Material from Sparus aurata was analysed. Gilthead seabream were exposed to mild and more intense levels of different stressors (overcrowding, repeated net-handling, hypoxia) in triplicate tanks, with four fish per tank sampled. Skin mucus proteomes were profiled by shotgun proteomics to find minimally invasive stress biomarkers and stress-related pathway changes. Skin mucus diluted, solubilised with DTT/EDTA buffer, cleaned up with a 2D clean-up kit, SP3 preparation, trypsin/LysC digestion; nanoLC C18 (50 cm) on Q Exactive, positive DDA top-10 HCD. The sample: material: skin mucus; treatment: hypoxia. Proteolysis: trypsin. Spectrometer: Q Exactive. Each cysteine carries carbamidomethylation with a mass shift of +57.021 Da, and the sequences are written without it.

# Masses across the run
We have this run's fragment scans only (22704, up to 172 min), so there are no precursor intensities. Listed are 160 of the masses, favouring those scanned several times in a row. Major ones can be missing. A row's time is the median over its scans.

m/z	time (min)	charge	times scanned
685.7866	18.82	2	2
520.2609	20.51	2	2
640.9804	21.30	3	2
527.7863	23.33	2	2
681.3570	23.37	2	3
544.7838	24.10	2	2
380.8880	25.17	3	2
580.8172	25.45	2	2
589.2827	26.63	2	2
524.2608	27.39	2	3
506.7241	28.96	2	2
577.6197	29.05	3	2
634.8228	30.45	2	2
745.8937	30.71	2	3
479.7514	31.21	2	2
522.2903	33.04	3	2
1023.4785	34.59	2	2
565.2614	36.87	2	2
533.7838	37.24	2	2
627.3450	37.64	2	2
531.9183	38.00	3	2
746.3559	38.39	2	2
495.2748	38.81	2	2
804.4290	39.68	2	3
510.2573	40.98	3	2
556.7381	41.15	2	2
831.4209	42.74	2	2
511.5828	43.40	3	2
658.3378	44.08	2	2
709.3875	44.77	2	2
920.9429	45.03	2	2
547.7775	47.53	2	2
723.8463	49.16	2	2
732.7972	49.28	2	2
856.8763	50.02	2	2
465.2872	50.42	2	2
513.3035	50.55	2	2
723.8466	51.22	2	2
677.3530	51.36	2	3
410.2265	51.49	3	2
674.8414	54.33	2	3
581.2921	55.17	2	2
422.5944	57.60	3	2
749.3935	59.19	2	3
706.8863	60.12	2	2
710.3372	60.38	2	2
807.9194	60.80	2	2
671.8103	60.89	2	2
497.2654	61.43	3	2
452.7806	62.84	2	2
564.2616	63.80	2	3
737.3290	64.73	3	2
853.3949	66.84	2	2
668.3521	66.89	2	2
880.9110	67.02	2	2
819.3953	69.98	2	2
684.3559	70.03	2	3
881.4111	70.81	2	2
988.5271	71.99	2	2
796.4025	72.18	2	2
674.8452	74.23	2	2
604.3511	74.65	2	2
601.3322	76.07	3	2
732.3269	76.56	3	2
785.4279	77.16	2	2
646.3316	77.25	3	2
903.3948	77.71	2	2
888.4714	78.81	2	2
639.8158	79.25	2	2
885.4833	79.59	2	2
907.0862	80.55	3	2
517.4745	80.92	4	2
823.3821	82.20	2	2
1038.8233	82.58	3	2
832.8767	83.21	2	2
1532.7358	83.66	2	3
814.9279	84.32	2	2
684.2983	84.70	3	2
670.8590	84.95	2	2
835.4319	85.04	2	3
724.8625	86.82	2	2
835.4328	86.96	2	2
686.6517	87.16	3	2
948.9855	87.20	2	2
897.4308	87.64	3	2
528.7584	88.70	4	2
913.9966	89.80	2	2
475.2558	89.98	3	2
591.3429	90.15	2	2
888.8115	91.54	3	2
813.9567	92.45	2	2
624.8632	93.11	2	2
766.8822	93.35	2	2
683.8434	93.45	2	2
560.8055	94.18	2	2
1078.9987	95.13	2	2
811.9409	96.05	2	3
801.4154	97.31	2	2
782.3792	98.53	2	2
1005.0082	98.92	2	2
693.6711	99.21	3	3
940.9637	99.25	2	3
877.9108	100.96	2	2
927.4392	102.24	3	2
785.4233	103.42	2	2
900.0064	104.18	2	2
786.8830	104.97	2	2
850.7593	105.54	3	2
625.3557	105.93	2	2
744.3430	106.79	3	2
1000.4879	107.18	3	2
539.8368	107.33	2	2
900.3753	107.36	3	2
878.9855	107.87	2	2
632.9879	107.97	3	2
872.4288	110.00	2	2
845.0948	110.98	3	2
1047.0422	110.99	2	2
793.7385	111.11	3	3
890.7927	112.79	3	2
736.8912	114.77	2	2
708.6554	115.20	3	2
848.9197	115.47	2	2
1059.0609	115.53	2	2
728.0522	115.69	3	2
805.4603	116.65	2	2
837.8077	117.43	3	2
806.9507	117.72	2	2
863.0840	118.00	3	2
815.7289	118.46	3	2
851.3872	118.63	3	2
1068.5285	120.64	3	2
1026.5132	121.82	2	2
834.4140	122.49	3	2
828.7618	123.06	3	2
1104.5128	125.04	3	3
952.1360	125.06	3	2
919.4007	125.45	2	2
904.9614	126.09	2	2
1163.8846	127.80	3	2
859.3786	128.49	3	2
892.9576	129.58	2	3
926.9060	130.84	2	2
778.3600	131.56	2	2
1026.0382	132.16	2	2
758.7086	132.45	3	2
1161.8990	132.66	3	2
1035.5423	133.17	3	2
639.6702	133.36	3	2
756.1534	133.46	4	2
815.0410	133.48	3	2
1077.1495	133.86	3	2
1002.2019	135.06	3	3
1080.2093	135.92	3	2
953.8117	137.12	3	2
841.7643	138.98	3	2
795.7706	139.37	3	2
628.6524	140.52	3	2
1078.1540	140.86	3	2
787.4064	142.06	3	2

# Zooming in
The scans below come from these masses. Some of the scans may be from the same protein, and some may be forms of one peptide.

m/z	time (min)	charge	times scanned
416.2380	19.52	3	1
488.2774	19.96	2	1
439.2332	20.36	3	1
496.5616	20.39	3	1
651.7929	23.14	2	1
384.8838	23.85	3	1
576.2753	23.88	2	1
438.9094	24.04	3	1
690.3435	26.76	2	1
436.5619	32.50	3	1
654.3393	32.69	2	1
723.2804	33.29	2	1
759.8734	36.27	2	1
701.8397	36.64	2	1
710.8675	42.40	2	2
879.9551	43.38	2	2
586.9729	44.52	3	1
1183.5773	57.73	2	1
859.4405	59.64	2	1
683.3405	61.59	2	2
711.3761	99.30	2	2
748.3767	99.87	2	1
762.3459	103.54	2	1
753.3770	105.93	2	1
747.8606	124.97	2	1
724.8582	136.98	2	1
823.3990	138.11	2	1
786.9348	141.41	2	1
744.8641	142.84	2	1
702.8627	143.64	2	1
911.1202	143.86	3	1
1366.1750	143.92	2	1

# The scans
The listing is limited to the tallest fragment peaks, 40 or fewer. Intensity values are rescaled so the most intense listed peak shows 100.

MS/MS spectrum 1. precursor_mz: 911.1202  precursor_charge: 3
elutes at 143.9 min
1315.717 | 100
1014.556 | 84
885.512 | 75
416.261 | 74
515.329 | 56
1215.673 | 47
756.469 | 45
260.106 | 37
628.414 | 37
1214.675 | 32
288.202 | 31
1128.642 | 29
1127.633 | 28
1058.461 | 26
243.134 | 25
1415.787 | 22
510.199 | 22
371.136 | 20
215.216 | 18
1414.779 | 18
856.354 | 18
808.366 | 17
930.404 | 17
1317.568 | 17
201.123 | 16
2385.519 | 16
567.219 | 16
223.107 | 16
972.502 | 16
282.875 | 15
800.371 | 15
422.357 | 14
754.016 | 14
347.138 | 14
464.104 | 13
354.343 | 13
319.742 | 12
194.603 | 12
Annotated peaks: 288.20 y2 +LR | 416.26 y3 +Q | 515.33 y4 +V | 628.41 y5 +L | 756.47 y6 +Q | 885.51 y7 +E | 1014.56 y8 +E | 1127.63 y9 +L | 1214.68 y10 +S | 1315.72 y11 +T | 1414.78 y12 +V | 510.20 b4 | 930.40 b8 | 1058.46 b9 +Q | 1317.57 b11 +MQ | 223.11 a2 | 201.12 internal LS | 243.13 internal LE | 260.11 internal MQ | 347.14 internal SMQ | 1128.64 y9 iso1 | 1215.67 y10 iso1 | 1415.79 y12 iso1
Top candidate: YSMQLSGYQMQVTSLEEQLVQLR (confidence 99%)

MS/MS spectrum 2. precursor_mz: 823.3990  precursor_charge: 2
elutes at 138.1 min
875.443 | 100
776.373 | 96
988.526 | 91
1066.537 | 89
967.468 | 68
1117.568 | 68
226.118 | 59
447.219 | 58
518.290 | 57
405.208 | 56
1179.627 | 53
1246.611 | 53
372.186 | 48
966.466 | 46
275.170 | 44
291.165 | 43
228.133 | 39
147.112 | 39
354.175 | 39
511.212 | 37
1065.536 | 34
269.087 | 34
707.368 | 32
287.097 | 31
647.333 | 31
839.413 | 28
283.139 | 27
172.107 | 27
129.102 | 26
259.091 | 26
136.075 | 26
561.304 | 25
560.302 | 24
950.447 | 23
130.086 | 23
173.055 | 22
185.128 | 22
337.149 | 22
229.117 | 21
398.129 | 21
Annotated peaks: 147.11 y1 +K | 291.17 y3 +SG | 405.21 y4 +N | 518.29 y5 +L | 647.33 y6 +E | 776.37 y7 +E | 875.44 y8 +V | 988.53 y9 +L | 1117.57 y10 +E | 1246.61 y11 +E | 173.06 b2 +GD | 287.10 b4 +GG | 129.10 y1-H2O | 130.09 y1-NH3 | 269.09 b4-H2O | 511.21 b6-H2O | 228.13 internal LN | 229.12 internal VE | 259.09 internal EE | 372.19 internal LNSG
Top candidate: GDGGLEELVEELNSGK (confidence 99%)
Looks chimeric with: LAGPQLVQMFIGDGAK [z=2] - 185.13 b2 | 275.17 y3 | 447.22 y5 | 560.30 y6 | 707.37 y7 | 966.47 y9 | 1065.54 y10

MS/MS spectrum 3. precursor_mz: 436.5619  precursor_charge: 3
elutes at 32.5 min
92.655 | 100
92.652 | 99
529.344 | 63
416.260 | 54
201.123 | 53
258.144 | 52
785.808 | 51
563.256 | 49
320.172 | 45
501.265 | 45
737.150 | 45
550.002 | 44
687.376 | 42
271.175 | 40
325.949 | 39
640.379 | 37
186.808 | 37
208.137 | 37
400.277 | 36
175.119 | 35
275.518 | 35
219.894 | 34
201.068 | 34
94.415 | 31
Annotated peaks: 175.12 y1 +R | 416.26 y3 +QL | 529.34 y4 +L | 320.17 b2 +RY | 563.26 b4 +QD | 271.18 y2-NH3 | 640.38 y5-H2O
Top candidate: RYQDSELQLR (confidence 99%)

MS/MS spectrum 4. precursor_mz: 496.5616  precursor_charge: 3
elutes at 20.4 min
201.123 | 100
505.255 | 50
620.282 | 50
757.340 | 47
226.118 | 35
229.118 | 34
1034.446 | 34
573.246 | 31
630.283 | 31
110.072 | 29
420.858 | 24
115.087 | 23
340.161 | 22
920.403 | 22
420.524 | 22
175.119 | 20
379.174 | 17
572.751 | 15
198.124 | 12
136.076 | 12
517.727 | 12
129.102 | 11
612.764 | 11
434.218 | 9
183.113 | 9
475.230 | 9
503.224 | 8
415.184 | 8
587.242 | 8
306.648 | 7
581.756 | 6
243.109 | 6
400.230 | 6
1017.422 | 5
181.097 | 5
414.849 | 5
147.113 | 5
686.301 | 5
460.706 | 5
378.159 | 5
Annotated peaks: 175.12 y1 +R | 434.22 y3 +CV | 505.26 y4 +A | 620.28 y5 +D | 757.34 y6 +H | 379.17 y6^2 | 920.40 y7 +Y | 460.71 y7^2 | 1034.45 y8 +N | 517.73 y8^2 | 581.76 y9^2 +Q | 630.28 y10^2 +P | 420.52 y10^3 | 229.12 b2 +VE | 1017.42 y8-NH3 | 572.75 y9-H2O^2 | 573.25 y9-NH3^2 | 201.12 a2 | 198.12 internal PQ-CO | 226.12 internal PQ | 243.11 internal QN | 340.16 internal PQN | 503.22 internal PQNY | 110.07 imm(H) | 136.08 imm(Y) | 420.86 y10^3 iso1
Top candidate: VEPQNYHDACVR (confidence 99%)

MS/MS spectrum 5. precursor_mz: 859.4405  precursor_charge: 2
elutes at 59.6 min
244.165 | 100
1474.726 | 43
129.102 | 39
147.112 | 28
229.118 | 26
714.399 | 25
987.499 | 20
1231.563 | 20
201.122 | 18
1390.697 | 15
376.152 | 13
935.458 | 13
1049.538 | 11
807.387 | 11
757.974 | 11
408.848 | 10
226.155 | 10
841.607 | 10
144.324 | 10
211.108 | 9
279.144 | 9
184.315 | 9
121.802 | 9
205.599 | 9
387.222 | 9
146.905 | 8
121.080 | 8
Annotated peaks: 147.11 y1 +K | 244.17 y2 +P | 807.39 y6 | 935.46 y7 +Q | 1390.70 y11 | 229.12 b2 +EV | 1474.73 b12 | 129.10 y1-H2O | 226.16 y2-H2O | 211.11 b2-H2O | 201.12 a2
Top candidate: EVVNEVLQYREDPK (confidence 90%)
Looks chimeric with: VEM[+15.9949]IDEGSEPEEVIK [z=2] - 376.15 b3 | 714.40 y6 | 987.50 y9 | 1231.56 y11

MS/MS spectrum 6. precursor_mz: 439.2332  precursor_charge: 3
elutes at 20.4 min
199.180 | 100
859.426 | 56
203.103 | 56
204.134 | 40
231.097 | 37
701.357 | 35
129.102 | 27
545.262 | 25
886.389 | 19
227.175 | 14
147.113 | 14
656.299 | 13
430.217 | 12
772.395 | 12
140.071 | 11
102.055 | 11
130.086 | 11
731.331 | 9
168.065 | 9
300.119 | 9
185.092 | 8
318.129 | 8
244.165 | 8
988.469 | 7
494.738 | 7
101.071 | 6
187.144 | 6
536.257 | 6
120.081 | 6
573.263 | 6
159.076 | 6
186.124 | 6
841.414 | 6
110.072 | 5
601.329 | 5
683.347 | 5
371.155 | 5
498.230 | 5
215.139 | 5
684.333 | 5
Annotated peaks: 147.11 y1 +K | 204.13 y2 +G | 701.36 y6 | 772.40 y7 +A | 859.43 y8 +S | 430.22 y8^2 | 988.47 y9 +E | 494.74 y9^2 | 545.26 y10^2 +T | 227.18 b2 +LI | 129.10 y1-H2O | 130.09 y1-NH3 | 186.12 y2-H2O | 683.35 y6-H2O | 684.33 y6-NH3 | 841.41 y8-H2O | 536.26 y10-H2O^2 | 199.18 a2 | 159.08 internal SA | 187.14 internal IT-CO | 203.10 internal TE-CO | 215.14 internal IT | 231.10 internal TE | 300.12 internal TES-H2O | 318.13 internal TES | 498.23 internal PRED | 102.06 imm(E)
Top candidate: LITESAPREDGK (confidence 99%)

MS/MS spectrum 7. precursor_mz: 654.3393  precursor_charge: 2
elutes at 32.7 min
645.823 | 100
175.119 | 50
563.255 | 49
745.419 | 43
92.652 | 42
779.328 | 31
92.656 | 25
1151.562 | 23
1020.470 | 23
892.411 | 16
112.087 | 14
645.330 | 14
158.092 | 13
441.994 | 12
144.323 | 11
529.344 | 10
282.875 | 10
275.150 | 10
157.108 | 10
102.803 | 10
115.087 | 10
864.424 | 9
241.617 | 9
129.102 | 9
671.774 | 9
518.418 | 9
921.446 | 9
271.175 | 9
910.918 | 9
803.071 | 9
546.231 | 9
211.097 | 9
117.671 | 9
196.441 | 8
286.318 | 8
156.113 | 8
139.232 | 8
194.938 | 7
The same neutral mass as scan 3, at another charge and at about the same time. The peaks in common include that scan's b4, y1 and y4.
Annotated peaks: 175.12 y1 +R | 529.34 y4 +LQL | 745.42 y6 +SE | 1151.56 y9 +YQD | 563.26 b4 | 779.33 b6 +SE | 892.41 b7 +L | 1020.47 b8 +Q | 157.11 y1-H2O | 158.09 y1-NH3 | 271.18 y2-NH3 | 546.23 b4-NH3 | 645.33 prec-H2O^2 | 645.82 prec-NH3^2 | 112.09 imm(R-NH3)
Top candidate: RYQDSELQLR (confidence 99%)

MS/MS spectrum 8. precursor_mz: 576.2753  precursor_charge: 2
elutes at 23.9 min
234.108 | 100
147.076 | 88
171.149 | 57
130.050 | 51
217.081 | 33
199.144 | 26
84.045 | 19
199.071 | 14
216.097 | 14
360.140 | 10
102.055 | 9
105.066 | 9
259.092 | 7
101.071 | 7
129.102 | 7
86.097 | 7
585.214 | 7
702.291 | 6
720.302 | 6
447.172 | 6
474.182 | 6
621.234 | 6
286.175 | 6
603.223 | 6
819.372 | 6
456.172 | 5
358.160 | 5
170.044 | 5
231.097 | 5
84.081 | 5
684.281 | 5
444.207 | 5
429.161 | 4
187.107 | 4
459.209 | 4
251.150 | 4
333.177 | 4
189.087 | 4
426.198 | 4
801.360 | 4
Annotated peaks: 147.08 y1 +Q | 234.11 y2 +S | 333.18 y3 +V | 199.14 b2 +VV | 286.18 b3 +S | 819.37 b8 | 130.05 y1-NH3 | 216.10 y2-H2O | 217.08 y2-NH3 | 444.21 y4-H2O | 801.36 b8-H2O | 171.15 a2 | 187.11 internal VS | 189.09 internal ST | 231.10 internal TE | 259.09 internal EE | 358.16 internal EEV | 360.14 internal TEE | 447.17 internal STEE | 459.21 internal TEEV | 84.05 imm(E-H2O) | 101.07 imm(Q) | 102.06 imm(E)
Top candidate: VVSSSTEEVSQ (confidence 99%)

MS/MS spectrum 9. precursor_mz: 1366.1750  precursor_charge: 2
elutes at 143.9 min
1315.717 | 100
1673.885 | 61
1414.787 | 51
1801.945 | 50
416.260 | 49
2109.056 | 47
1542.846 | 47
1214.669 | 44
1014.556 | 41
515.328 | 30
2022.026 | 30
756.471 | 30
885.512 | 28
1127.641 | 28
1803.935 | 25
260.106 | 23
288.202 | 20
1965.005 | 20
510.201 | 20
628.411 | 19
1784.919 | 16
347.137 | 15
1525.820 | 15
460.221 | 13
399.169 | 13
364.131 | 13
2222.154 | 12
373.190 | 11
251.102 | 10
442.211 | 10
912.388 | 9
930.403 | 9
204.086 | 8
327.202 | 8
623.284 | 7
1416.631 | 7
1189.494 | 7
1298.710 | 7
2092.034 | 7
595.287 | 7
The same neutral mass as scan 1, in a different charge state and at about the same time. The peaks in common include scan 1's y5, y6, y7, y8, y9, y10, y11 and y12.
Annotated peaks: 288.20 y2 +LR | 416.26 y3 +Q | 515.33 y4 +V | 628.41 y5 +L | 756.47 y6 +Q | 885.51 y7 +E | 1014.56 y8 +E | 1127.64 y9 +L | 1214.67 y10 +S | 1315.72 y11 +T | 1414.79 y12 +V | 1542.85 y13 +Q | 1673.89 y14 +M | 1801.95 y15 +Q | 1965.01 y16 +Y | 2022.03 y17 +G | 2109.06 y18 +S | 2222.15 y19 +L | 251.10 b2 +YS | 510.20 b4 +MQ | 623.28 b5 +L | 930.40 b8 +SGY | 1189.49 b10 +QM | 1416.63 b12 +QV | 1525.82 y13-NH3 | 1784.92 y15-NH3 | 2092.03 y18-NH3 | 364.13 b3-H2O | 912.39 b8-H2O | 595.29 a5 | 260.11 internal MQ | 347.14 internal SMQ | 373.19 internal MQL | 460.22 internal SMQL
Top candidate: YSMQLSGYQMQVTSLEEQLVQLR (confidence 99%)

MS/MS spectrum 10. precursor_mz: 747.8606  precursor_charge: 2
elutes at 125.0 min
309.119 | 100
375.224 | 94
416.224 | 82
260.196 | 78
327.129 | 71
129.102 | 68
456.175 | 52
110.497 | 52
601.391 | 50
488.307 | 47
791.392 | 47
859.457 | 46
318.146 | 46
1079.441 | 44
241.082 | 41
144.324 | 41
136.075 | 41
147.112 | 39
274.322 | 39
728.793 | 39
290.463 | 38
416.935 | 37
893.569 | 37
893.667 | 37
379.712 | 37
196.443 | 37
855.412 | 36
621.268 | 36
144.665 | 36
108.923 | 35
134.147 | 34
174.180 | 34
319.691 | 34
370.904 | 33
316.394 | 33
Annotated peaks: 147.11 y1 +K | 260.20 y2 +I | 375.22 y3 +D | 488.31 y4 +L | 601.39 y5 +L | 327.13 b3 +[-17.0265]-QSQ | 456.18 b4 +E | 129.10 y1-H2O | 859.46 y7-NH3 | 309.12 b3-H2O | 136.08 imm(Y)
Top candidate: [-17.0265]-QSQEYQM[+15.9949]LLDIK (confidence 99%)

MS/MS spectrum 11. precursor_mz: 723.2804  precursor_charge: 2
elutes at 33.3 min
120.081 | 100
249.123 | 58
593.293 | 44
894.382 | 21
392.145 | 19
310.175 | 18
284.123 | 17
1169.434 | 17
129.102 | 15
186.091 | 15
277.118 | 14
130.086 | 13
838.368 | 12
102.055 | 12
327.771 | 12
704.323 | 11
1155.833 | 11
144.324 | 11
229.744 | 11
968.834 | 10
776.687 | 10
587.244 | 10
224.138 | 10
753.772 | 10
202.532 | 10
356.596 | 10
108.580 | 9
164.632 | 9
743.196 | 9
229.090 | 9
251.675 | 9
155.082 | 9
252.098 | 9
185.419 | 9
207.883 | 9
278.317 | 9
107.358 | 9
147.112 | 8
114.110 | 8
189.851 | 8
Annotated peaks: 147.11 y1 +K | 310.18 y2 +Y | 593.29 y5 +PGE | 894.38 y8 +GDE | 1169.43 y10 +DC | 277.12 b2 +FE | 392.15 b3 +D | 129.10 y1-H2O | 130.09 y1-NH3 | 704.32 y6-H2O | 249.12 a2 | 155.08 internal PG | 284.12 internal EPG | 102.06 imm(E) | 120.08 imm(F)
Top candidate: FEDCGDEPGEYK (confidence 99%)

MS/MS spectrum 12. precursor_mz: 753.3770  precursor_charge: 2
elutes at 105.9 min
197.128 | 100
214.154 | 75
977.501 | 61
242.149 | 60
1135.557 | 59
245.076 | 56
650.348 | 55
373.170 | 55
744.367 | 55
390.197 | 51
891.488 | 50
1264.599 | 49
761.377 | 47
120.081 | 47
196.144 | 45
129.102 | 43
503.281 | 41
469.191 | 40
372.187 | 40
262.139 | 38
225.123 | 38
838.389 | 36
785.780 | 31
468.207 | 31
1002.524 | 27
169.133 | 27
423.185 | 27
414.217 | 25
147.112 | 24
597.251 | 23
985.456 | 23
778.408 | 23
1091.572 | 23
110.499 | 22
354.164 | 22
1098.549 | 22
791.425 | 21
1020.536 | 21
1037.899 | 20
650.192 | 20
Annotated peaks: 147.11 y1 +K | 262.14 y2 +D | 390.20 y3 +Q | 503.28 y4 +L | 650.35 y5 +F | 778.41 y6 +Q | 891.49 y7 +L | 1020.54 y8 +E | 1135.56 y9 +D | 1264.60 y10 +E | 242.15 b2 +QL | 129.10 y1-H2O | 372.19 y3-H2O | 373.17 y3-NH3 | 761.38 y6-NH3 | 1002.52 y8-H2O | 225.12 b2-NH3 | 354.16 b3-NH3 | 468.21 b4-H2O | 469.19 b4-NH3 | 597.25 b5-H2O | 838.39 b7-H2O | 985.46 b8-H2O | 1098.55 b9-H2O | 214.15 a2 | 744.37 prec-H2O^2 | 245.08 internal ED | 120.08 imm(F)
Top candidate: QLEDELQFLQDK (confidence 99%)

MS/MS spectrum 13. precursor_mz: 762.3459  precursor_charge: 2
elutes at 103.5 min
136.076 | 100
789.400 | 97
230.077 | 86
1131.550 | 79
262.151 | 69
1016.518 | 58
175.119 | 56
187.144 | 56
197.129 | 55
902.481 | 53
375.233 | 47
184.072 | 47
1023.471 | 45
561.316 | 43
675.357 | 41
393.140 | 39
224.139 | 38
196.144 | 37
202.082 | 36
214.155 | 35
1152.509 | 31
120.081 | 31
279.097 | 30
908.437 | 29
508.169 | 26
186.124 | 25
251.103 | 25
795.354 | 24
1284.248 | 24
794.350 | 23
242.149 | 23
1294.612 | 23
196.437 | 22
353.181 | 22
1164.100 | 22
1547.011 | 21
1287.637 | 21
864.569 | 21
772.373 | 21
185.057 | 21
Annotated peaks: 175.12 y1 +R | 262.15 y2 +S | 375.23 y3 +L | 561.32 y4 +W | 675.36 y5 +N | 789.40 y6 +N | 902.48 y7 +L | 1016.52 y8 +N | 1131.55 y9 +D | 1294.61 y10 +Y | 230.08 b2 +ND | 393.14 b3 +Y | 508.17 b4 +D | 772.37 y6-NH3 | 202.08 a2 | 251.10 internal DY-CO | 279.10 internal DY | 136.08 imm(Y)
Top candidate: NDYDNLNNWLSR (confidence 99%)

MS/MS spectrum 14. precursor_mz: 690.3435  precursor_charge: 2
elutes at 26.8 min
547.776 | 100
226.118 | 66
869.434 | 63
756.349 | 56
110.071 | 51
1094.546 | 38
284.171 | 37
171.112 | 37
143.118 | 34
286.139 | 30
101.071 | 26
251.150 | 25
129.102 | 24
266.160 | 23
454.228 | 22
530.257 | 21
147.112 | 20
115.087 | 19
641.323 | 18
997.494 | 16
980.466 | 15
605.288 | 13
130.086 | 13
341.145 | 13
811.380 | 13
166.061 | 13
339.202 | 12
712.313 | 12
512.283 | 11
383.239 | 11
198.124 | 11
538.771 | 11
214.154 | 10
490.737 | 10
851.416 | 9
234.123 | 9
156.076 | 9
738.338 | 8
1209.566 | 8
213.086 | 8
Annotated peaks: 147.11 y1 +K | 284.17 y2 +H | 383.24 y3 +V | 512.28 y4 +E | 641.32 y5 +E | 756.35 y6 +D | 869.43 y7 +L | 997.49 y8 +Q | 1094.55 y9 +P | 547.78 y9^2 | 1209.57 y10 +D | 605.29 y10^2 | 171.11 b2 +VA | 286.14 b3 +D | 129.10 y1-H2O | 130.09 y1-NH3 | 266.16 y2-H2O | 738.34 y6-H2O | 851.42 y7-H2O | 980.47 y8-NH3 | 490.74 y8-NH3^2 | 538.77 y9-H2O^2 | 143.12 a2 | 198.12 internal PQ-CO | 213.09 internal DP | 226.12 internal PQ | 339.20 internal PQL | 341.15 internal DPQ | 454.23 internal DPQL | 712.31 internal PQLDEE | 101.07 imm(Q) | 110.07 imm(H)
Top candidate: VADPQLDEEVHK (confidence 99%)

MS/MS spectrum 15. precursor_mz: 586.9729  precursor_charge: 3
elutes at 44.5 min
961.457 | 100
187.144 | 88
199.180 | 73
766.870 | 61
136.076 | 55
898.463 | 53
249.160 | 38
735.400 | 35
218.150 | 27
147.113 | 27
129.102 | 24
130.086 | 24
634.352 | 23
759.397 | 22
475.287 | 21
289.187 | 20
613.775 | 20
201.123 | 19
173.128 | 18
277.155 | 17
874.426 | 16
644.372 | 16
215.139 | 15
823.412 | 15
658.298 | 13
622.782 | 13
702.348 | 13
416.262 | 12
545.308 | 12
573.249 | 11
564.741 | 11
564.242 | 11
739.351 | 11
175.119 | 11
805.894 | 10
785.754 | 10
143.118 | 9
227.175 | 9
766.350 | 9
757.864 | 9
Annotated peaks: 147.11 y1 +K | 218.15 y2 +A | 289.19 y3 +A | 475.29 y5 +SV | 702.35 y12^2 | 766.87 y13^2 +E | 823.41 y14^2 +I | 227.18 b2 +II | 129.10 y1-H2O | 130.09 y1-NH3 | 201.12 y2-NH3 | 757.86 y13-H2O^2 | 199.18 a2 | 136.08 imm(Y)
Top candidate: IIEEVRDHYESVAAK (confidence 99%)

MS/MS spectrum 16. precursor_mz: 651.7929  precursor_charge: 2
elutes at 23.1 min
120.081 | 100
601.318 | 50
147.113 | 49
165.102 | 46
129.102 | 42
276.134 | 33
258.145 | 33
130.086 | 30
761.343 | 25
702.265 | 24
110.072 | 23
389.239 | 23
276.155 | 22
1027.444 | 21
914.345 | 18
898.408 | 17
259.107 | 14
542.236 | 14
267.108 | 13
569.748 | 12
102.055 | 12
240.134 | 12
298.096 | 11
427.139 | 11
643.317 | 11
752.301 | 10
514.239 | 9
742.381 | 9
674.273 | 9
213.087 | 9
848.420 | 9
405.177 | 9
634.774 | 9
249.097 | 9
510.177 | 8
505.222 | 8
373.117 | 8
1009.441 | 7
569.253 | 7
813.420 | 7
Annotated peaks: 147.11 y1 +K | 276.16 y2 +E | 389.24 y3 +I | 601.32 y5 +PD | 761.34 y6 +C | 898.41 y7 +H | 276.13 b2 +FQ | 405.18 b3 +E | 542.24 b4 +H | 702.27 b5 +C | 914.35 b7 +PD | 129.10 y1-H2O | 130.09 y1-NH3 | 258.15 y2-H2O | 1009.44 y8-H2O | 569.25 y9-H2O^2 | 569.75 y9-NH3^2 | 259.11 b2-NH3 | 514.24 a4 | 674.27 a5 | 213.09 internal PD | 249.10 internal EH-H2O | 267.11 internal EH | 298.10 internal HC | 373.12 internal CPD | 427.14 internal EHC | 510.18 internal HCPD | 102.06 imm(E) | 110.07 imm(H) | 120.08 imm(F)
Top candidate: FQEHCPDIEK (confidence 99%)

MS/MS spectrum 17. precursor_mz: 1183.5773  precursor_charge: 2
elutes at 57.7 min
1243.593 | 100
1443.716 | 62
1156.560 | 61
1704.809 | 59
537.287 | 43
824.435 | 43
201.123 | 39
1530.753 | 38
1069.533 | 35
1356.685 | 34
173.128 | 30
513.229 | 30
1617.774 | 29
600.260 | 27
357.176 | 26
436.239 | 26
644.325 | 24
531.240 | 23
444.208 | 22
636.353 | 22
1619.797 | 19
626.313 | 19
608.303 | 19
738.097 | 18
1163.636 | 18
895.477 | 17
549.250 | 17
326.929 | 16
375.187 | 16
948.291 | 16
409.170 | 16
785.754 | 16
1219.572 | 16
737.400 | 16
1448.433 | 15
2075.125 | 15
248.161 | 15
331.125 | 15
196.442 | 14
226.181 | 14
Annotated peaks: 248.16 y2 +TK | 436.24 y4 +ST | 537.29 y5 +T | 636.35 y6 +V | 737.40 y7 +T | 824.44 y8 +S | 895.48 y9 +A | 1069.53 y11 +SS | 1156.56 y12 +S | 1243.59 y13 +S | 1356.69 y14 +L | 1443.72 y15 +S | 1530.75 y16 +S | 1617.77 y17 +S | 1704.81 y18 +S | 201.12 b2 +SI | 375.19 b4 +SS | 549.25 b6 +SS | 357.18 b4-H2O | 444.21 b5-H2O | 531.24 b6-H2O | 644.33 b7-H2O | 173.13 a2
Top candidate: SISSSSLSSSSLSSSSASTVTSTTK (confidence 99%)

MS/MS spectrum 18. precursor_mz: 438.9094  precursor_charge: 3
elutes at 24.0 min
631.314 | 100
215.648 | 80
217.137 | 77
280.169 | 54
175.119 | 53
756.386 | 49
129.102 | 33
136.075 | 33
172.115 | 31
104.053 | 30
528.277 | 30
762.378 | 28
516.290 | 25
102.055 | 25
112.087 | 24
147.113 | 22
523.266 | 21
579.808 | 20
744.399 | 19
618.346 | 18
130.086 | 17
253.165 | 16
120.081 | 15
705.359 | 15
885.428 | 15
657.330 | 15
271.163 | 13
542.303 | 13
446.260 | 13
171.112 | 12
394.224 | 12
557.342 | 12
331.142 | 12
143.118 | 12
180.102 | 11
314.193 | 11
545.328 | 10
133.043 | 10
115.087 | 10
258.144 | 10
Annotated peaks: 175.12 y1 +R | 215.65 y3^2 +VR | 280.17 y4^2 +E | 394.22 y6^2 +LD | 523.27 y8^2 +EE | 528.28 b4 | 756.39 b6 +LD | 885.43 b7 +E | 314.19 y2-NH3 | 542.30 y4-NH3 | 271.16 y4-H2O^2 | 657.33 y5-NH3 | 253.17 b2-NH3 | 102.06 imm(E) | 112.09 imm(R-NH3)
Top candidate: LREELDEVRR (confidence 99%)
Looks chimeric with: LGCVAVEK [z=2] - 147.11 y1 | 171.11 b2 | 331.14 b3 | 446.26 y4 | 545.33 y5 | 705.36 y6 | 762.38 y7

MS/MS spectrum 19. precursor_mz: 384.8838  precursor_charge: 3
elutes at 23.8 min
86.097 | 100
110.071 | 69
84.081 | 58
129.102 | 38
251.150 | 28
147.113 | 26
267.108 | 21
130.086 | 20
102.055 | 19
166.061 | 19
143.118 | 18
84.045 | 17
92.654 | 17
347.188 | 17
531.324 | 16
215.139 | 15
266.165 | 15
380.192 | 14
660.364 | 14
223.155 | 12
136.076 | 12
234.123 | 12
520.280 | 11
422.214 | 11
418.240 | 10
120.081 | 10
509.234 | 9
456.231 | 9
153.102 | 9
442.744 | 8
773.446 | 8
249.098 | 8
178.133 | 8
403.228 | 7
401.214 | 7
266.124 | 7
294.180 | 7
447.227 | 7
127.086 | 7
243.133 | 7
Annotated peaks: 147.11 y1 +K | 418.24 y3 +RD | 531.32 y4 +I | 266.17 y4^2 | 660.36 y5 +E | 773.45 y6 +L | 520.28 y8^2 +HE | 347.19 y8^3 | 251.15 b2 +LH | 380.19 b3 +E | 129.10 y1-H2O | 130.09 y1-NH3 | 401.21 y3-NH3 | 442.74 y7-H2O^2 | 223.16 a2 | 215.14 internal EL-CO | 243.13 internal EL | 249.10 internal HE-H2O | 267.11 internal HE | 509.23 internal HELE | 84.05 imm(E-H2O) | 84.08 imm(K-NH3) | 86.10 imm(L/I) | 102.06 imm(E) | 110.07 imm(H)
Top candidate: LHELEIRDK (confidence 99%)

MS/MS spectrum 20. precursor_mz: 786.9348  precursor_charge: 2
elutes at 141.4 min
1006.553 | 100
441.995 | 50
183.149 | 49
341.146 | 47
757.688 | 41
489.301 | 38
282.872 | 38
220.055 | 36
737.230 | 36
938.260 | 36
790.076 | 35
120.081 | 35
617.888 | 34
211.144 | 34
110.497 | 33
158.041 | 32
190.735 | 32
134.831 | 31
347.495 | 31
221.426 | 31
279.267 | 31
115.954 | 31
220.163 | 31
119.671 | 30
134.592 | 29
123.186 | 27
Annotated peaks: 489.30 y4 | 1006.55 y8 | 211.14 b2 +LP | 183.15 a2 | 341.15 internal PEN | 120.08 imm(F)
Top candidate: LPENLFQELTQLK (confidence 90%)

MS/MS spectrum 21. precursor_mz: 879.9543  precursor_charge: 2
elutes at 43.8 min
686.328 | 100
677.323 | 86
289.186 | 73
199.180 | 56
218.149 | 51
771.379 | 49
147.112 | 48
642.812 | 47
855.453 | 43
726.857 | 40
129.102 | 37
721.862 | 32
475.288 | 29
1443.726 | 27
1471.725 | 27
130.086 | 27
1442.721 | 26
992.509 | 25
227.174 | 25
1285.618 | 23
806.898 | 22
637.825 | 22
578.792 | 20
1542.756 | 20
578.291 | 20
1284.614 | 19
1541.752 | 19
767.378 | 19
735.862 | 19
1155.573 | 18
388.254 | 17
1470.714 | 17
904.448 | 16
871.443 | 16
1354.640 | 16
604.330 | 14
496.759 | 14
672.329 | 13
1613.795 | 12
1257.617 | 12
The same neutral mass as scan 15, in a different charge state. The peaks in common include scan 15's b2, y1, y2, y3 and y5.
Annotated peaks: 147.11 y1 +K | 218.15 y2 +A | 289.19 y3 +A | 388.25 y4 +V | 475.29 y5 +S | 604.33 y6 +E | 904.45 y8 +HY | 637.83 y11^2 +VRD | 227.17 b2 +II | 855.45 b7 | 992.51 b8 +H | 496.76 b8^2 | 1155.57 b9 +Y | 578.29 b9^2 | 1284.61 b10 +E | 642.81 b10^2 | 686.33 b11^2 +S | 1470.71 b12 +V | 735.86 b12^2 | 1541.75 b13 +A | 771.38 b13^2 | 806.90 b14^2 +A | 129.10 y1-H2O | 130.09 y1-NH3 | 1257.62 y11-NH3 | 677.32 b11-H2O^2 | 726.86 b12-H2O^2 | 199.18 a2 | 1442.72 a12 | 871.44 prec-NH3^2 | 578.79 b9^2 iso1 | 1285.62 b10 iso1 | 1443.73 a12 iso1 | 1471.73 b12 iso1 | 1542.76 b13 iso1
Top candidate: IIEEVRDHYESVAAK (confidence 99%)

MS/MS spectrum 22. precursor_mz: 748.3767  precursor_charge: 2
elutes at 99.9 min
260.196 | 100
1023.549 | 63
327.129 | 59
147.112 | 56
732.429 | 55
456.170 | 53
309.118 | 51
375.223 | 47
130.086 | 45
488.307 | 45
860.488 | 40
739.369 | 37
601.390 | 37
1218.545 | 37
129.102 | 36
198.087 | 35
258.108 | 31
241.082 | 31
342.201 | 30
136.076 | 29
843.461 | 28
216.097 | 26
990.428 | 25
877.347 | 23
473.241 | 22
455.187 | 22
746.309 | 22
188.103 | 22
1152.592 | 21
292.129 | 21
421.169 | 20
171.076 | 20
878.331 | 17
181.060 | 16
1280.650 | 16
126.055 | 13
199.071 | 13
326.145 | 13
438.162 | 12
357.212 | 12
Compared with scan 10, the neutral mass is about 1.03 Da heavier. Recurring here: that scan's y1, y2, y3, y4 and y5.
Annotated peaks: 147.11 y1 +K | 260.20 y2 +I | 375.22 y3 +D | 488.31 y4 +L | 601.39 y5 +L | 732.43 y6 +M | 860.49 y7 +Q | 1023.55 y8 +Y | 1152.59 y9 +E | 1280.65 y10 +Q | 216.10 b2 +QS | 129.10 y1-H2O | 130.09 y1-NH3 | 357.21 y3-H2O | 843.46 y7-NH3 | 198.09 b2-H2O | 199.07 b2-NH3 | 326.15 b3-H2O | 327.13 b3-NH3 | 455.19 b4-H2O | 456.17 b4-NH3 | 746.31 b6-H2O | 877.35 b7-H2O | 878.33 b7-NH3 | 990.43 b8-H2O | 1218.55 b10-H2O | 188.10 a2 | 739.37 prec-H2O^2 | 258.11 internal QE | 292.13 internal YQ | 342.20 internal LLD | 421.17 internal QEY | 473.24 internal MLLD | 136.08 imm(Y)
Top candidate: QSQEYQMLLDIK (confidence 99%)

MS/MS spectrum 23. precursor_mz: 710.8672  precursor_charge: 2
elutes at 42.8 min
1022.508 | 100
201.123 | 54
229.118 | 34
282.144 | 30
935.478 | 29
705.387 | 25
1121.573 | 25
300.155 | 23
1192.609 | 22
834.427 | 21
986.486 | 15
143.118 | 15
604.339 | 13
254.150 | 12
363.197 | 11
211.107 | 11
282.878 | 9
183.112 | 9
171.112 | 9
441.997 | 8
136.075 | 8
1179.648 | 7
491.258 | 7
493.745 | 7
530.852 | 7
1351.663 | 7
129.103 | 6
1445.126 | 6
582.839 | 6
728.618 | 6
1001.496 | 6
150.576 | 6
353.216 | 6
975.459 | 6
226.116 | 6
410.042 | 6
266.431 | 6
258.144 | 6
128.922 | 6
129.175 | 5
Annotated peaks: 363.20 y3 +TSR | 491.26 y4 +Q | 604.34 y5 +L | 705.39 y6 +T | 834.43 y7 +E | 935.48 y8 +T | 1022.51 y9 +S | 1121.57 y10 +V | 1192.61 y11 +A | 229.12 b2 +EV | 300.16 b3 +A | 211.11 b2-H2O | 282.14 b3-H2O | 201.12 a2 | 143.12 internal VA-CO | 171.11 internal VA | 258.14 internal AVS
Top candidate: EVAVSTETLQTSR (confidence 99%)

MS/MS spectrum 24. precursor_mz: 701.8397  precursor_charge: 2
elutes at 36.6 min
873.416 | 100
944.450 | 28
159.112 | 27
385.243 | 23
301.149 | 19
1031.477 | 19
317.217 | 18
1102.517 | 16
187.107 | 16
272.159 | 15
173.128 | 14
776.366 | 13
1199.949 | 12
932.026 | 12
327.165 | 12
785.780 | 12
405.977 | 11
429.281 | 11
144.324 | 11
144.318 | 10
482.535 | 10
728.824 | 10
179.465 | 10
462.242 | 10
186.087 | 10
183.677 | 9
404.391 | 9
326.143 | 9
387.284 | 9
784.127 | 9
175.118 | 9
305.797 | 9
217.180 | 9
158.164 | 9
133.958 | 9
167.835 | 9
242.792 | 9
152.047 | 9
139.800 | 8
Annotated peaks: 175.12 y1 +R | 462.24 y3 +TW | 776.37 y6 +GQE | 873.42 y7 +P | 944.45 y8 +A | 1031.48 y9 +S | 1102.52 y10 +A | 187.11 b2 +SV | 301.15 b3 +N | 159.11 a2 | 186.09 internal NA | 327.17 internal ASAP
Top candidate: SVNASAPGQETWR (confidence 99%)

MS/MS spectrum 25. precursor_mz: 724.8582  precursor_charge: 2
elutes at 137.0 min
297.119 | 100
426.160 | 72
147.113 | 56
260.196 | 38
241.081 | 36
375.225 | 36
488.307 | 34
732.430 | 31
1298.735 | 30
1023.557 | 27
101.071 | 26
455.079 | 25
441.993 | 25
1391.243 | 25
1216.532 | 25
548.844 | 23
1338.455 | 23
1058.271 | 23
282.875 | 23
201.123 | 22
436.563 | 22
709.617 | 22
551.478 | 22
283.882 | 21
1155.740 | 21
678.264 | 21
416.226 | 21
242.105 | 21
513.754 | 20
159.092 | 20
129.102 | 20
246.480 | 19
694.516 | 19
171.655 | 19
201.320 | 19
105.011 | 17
Annotated peaks: 147.11 y1 +K | 260.20 y2 +I | 375.23 y3 +D | 488.31 y4 +L | 732.43 y6 +ML | 1023.56 y8 +YQ | 297.12 b3 +[-17.0265]-QGQ | 426.16 b4 +E | 129.10 y1-H2O | 101.07 imm(Q)
Top candidate: [-17.0265]-QGQEYQMLLDIK (confidence 99%)

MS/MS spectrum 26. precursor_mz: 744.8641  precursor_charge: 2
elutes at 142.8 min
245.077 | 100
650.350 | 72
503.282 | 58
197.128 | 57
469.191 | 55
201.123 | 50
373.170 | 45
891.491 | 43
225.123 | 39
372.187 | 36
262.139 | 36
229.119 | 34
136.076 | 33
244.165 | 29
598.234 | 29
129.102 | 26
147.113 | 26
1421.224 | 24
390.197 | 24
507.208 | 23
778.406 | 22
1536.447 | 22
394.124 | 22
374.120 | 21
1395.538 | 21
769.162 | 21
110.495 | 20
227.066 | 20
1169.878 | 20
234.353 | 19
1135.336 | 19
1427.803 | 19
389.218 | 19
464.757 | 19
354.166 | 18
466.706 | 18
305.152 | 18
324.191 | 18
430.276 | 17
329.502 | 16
Against scan 12, the neutral mass is about 17.03 Da lighter. The peaks in common include scan 12's y1, y2, y3, y4, y5, y6 and y7. Moved by the same mass: scan 12's b2 to 225.12.
Annotated peaks: 147.11 y1 +K | 262.14 y2 +D | 390.20 y3 +Q | 503.28 y4 +L | 650.35 y5 +F | 778.41 y6 +Q | 891.49 y7 +L | 225.12 b2 +[-17.0265]-QL | 354.17 b3 +E | 469.19 b4 +D | 598.23 b5 +E | 129.10 y1-H2O | 372.19 y3-H2O | 373.17 y3-NH3 | 197.13 a2 | 227.07 internal ED-H2O | 245.08 internal ED | 374.12 internal EDE | 389.22 internal LQF
Top candidate: [-17.0265]-QLEDELQFLQDK (confidence 99%)

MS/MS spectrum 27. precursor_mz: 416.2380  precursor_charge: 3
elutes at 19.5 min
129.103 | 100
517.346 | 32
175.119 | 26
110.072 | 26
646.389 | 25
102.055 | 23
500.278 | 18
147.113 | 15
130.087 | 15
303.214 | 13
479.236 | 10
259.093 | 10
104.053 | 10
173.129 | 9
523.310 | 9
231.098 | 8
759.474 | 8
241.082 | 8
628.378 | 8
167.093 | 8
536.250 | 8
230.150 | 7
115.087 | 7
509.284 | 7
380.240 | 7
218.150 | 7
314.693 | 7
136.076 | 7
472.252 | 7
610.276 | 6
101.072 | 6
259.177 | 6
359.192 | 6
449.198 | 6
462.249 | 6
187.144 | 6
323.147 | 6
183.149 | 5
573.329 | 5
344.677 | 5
Annotated peaks: 175.12 y1 +R | 303.21 y2 +K | 517.35 y4 +TL | 259.18 y4^2 | 646.39 y5 +E | 759.47 y6 +I | 380.24 y6^2 | 509.28 y8^2 +EE | 573.33 y9^2 +K | 230.15 b2 +TK | 359.19 b3 +E | 628.38 y5-H2O | 314.69 y5-H2O^2 | 500.28 y8-H2O^2 | 102.06 imm(E)
Top candidate: TKEEIETLKR (confidence 99%)

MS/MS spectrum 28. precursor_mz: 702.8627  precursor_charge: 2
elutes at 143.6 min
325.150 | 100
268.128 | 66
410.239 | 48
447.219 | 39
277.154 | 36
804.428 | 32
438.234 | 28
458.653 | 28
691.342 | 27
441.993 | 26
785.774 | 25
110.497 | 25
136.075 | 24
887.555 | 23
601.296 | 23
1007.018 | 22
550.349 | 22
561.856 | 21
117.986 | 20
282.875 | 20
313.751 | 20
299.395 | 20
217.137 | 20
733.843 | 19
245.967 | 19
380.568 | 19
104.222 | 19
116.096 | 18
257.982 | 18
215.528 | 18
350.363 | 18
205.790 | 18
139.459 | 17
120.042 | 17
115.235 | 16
Annotated peaks: 447.22 y4 | 691.34 y6 +MI | 804.43 y7 +L | 268.13 b3 +IN[-17.0265]G | 325.15 b4 +G | 438.23 b5 +I | 601.30 b6 +Y | 410.24 a5 | 136.08 imm(Y)
Top candidate: IN[-17.0265]GGIYLMIDNAK (confidence 70%)

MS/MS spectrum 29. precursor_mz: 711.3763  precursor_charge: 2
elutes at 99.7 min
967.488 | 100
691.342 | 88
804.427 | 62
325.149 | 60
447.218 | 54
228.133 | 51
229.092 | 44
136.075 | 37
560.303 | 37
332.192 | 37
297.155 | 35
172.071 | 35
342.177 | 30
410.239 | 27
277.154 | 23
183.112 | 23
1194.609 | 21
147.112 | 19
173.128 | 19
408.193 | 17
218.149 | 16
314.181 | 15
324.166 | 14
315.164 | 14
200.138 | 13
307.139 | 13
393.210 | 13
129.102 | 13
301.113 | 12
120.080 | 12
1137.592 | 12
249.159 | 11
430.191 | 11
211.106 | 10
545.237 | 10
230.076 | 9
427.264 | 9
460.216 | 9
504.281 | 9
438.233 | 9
Annotated peaks: 147.11 y1 +K | 218.15 y2 +A | 332.19 y3 +N | 447.22 y4 +D | 560.30 y5 +I | 691.34 y6 +M | 804.43 y7 +L | 967.49 y8 +Y | 1137.59 y10 +GI | 1194.61 y11 +G | 228.13 b2 +IN | 342.18 b4 +GG | 129.10 y1-H2O | 314.18 y3-H2O | 315.16 y3-NH3 | 430.19 y4-NH3 | 211.11 b2-NH3 | 324.17 b4-H2O | 325.15 b4-NH3 | 438.23 b5-NH3 | 200.14 a2 | 172.07 internal NG | 229.09 internal NGG | 230.08 internal DN | 249.16 internal IY-CO | 277.15 internal IY | 301.11 internal DNA | 408.19 internal YLM | 136.08 imm(Y)
Top candidate: INGGIYLMIDNAK (confidence 99%)

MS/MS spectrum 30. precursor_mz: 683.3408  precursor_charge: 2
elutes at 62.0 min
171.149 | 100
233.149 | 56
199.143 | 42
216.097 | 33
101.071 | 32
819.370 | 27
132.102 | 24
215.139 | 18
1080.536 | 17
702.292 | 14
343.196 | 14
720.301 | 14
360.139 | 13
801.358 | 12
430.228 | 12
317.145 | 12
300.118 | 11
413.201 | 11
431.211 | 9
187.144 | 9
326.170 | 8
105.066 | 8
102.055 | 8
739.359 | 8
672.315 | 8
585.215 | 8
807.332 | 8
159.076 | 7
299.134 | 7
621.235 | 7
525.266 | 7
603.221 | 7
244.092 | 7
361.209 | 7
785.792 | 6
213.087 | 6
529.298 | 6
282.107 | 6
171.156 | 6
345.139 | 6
Against scan 8, the neutral mass is about 214.13 Da heavier. Recurring here: that scan's b2 and b8. Moved by the same mass: scan 8's y1 to 361.21 (y3 here).
Annotated peaks: 132.10 y1 +L | 233.15 y2 +T | 361.21 y3 +Q | 199.14 b2 +VV | 819.37 b8 | 215.14 y2-H2O | 343.20 y3-H2O | 430.23 y4-H2O | 431.21 y4-NH3 | 529.30 y5-H2O | 672.32 b7-H2O | 801.36 b8-H2O | 171.15 a2 | 216.10 internal SQ | 299.13 internal SQT-H2O | 317.15 internal SQT | 360.14 internal TEE | 101.07 imm(Q) | 102.06 imm(E)
Top candidate: VVSSSTEEVSQTL (confidence 90%)

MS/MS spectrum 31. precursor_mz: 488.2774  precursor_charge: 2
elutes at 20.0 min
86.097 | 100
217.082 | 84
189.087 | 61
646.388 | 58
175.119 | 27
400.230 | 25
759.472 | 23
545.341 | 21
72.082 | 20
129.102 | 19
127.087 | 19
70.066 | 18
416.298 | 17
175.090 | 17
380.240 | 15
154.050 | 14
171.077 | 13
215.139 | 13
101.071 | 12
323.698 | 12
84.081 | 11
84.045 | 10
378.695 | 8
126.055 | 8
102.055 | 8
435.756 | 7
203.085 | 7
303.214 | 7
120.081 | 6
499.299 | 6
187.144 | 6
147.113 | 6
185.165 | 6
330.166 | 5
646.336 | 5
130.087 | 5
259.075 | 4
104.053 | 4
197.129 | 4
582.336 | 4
Annotated peaks: 175.12 y1 +R | 303.21 y2 +K | 416.30 y3 +I | 545.34 y4 +E | 646.39 y5 +T | 323.70 y5^2 | 759.47 y6 +I | 380.24 y6^2 | 217.08 b2 +SE | 330.17 b3 +I | 435.76 y7-H2O^2 | 189.09 a2 | 187.14 internal IT-CO | 197.13 internal IT-H2O | 215.14 internal IT | 84.05 imm(E-H2O) | 84.08 imm(K-NH3) | 86.10 imm(L/I) | 102.06 imm(E)
Top candidate: SEITEIKR (confidence 99%)

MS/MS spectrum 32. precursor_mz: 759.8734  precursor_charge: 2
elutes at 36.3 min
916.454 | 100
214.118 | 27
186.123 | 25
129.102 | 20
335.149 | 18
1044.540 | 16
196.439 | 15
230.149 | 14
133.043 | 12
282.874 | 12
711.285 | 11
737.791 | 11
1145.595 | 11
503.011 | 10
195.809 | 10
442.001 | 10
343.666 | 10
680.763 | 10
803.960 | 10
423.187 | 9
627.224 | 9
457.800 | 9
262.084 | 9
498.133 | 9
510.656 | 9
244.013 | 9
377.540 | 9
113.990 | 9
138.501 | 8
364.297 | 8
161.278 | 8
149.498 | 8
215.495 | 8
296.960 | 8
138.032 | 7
Annotated peaks: 335.15 y2 +CR | 916.45 y7 | 1044.54 y8 +K | 1145.60 y9 +T | 214.12 b2 +NV | 186.12 a2 | 230.15 internal TK | 262.08 internal CT | 133.04 imm(C(cam))
Top candidate: NVCTKPLEIECR (confidence 90%)

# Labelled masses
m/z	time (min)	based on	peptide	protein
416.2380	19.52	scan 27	TKEEIETLKR	PPL
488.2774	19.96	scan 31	SEITEIKR	Keratin, type I cytoskeletal 13-like (A0A671WEC4) (or a close relative)
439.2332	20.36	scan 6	LITESAPREDGK	PPL
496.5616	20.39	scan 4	VEPQNYHDACVR	VWFD domain-containing protein (A0A671WTC0)
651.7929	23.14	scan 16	FQEHCPDIEK	PPL
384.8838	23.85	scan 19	LHELEIRDK	PPL
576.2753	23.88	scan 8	VVSSSTEEVSQ	Keratin, type I cytoskeletal 13-like (A0A671WEC4) (or a close relative)
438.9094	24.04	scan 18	LREELDEVRR	PPL
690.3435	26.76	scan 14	VADPQLDEEVHK	PPL
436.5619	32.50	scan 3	RYQDSELQLR	PPL
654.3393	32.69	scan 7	RYQDSELQLR	PPL
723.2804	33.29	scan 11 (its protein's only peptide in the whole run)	FEDCGDEPGEYK	atp1b1b (rests on one peptide)
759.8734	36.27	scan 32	NVCTKPLEIECR	VWFD domain-containing protein (A0A671WTC0)
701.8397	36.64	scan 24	SVNASAPGQETWR	PPL
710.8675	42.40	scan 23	EVAVSTETLQTSR	Keratin, type I cytoskeletal 13-like (A0A671WEC4) (or a close relative)
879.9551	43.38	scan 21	IIEEVRDHYESVAAK	Keratin, type I cytoskeletal 13-like (A0A671WEC4) (or a close relative)
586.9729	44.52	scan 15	IIEEVRDHYESVAAK	Keratin, type I cytoskeletal 13-like (A0A671WEC4) (or a close relative)
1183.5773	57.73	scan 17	SISSSSLSSSSLSSSSASTVTSTTK	Keratin, type I cytoskeletal 13-like (A0A671WEC4) (or a close relative)
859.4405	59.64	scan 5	EVVNEVLQYREDPK	PPL
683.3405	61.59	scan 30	VVSSSTEEVSQTL	Keratin, type I cytoskeletal 13-like (A0A671WEC4) (or a close relative)
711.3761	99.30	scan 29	INGGIYLMIDNAK	Keratin, type I cytoskeletal 13-like (A0A671WEC4) (or a close relative)
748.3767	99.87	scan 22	QSQEYQMLLDIK	Keratin, type I cytoskeletal 13-like (A0A671WEC4) (or a close relative)
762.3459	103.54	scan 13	NDYDNLNNWLSR	PPL
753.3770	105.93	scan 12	QLEDELQFLQDK	PPL
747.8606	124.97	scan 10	[-17.0265]-QSQEYQM[+15.9949]LLDIK	Keratin, type I cytoskeletal 13-like (A0A671WEC4) (or a close relative)
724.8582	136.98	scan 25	[-17.0265]-QGQEYQMLLDIK	a variant or close relative of Keratin, type I cytoskeletal 13-like (A0A671WEC4)
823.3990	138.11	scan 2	GDGGLEELVEELNSGK	DBNL
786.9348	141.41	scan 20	LPENLFQELTQLK	LRRCT domain-containing protein (A0A671WBN0)
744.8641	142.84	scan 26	[-17.0265]-QLEDELQFLQDK	PPL
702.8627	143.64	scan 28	IN[-17.0265]GGIYLMIDNAK (uncertain)	Keratin, type I cytoskeletal 13-like (A0A671WEC4) (or a close relative), if the peptide is right
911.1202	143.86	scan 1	YSMQLSGYQMQVTSLEEQLVQLR	a variant or close relative of Keratin, type I cytoskeletal 13-like (A0A671WEC4)
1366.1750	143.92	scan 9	YSMQLSGYQMQVTSLEEQLVQLR	a variant or close relative of Keratin, type I cytoskeletal 13-like (A0A671WEC4)

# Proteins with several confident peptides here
- Scans 1, 8, 9, 10, 15, 17, 21, 22, 23, 25, 29, 30 and 31: 10 peptides of Keratin, type I cytoskeletal 13-like (LOC115575999, A0A671WEC4) or of its close relatives. Scan 28 may belong here too.
- Scans 3, 5, 6, 7, 12, 13, 14, 16, 18, 19, 24, 26 and 27: 11 peptides of Periplakin (PPL, A0A671V0I1). These scans cover residues 690-699, 737-748, 883-895, 942-953, 1014-1023, 1087-1098, 1202-1211, 1291-1314, 1428-1436 and 1597-1608 of its 1758 residues.
- Scans 4 and 32: 2 peptides of VWFD domain-containing protein (A0A671WTC0). These scans cover residues 1029-1040 and 1263-1274 of its 1322 residues.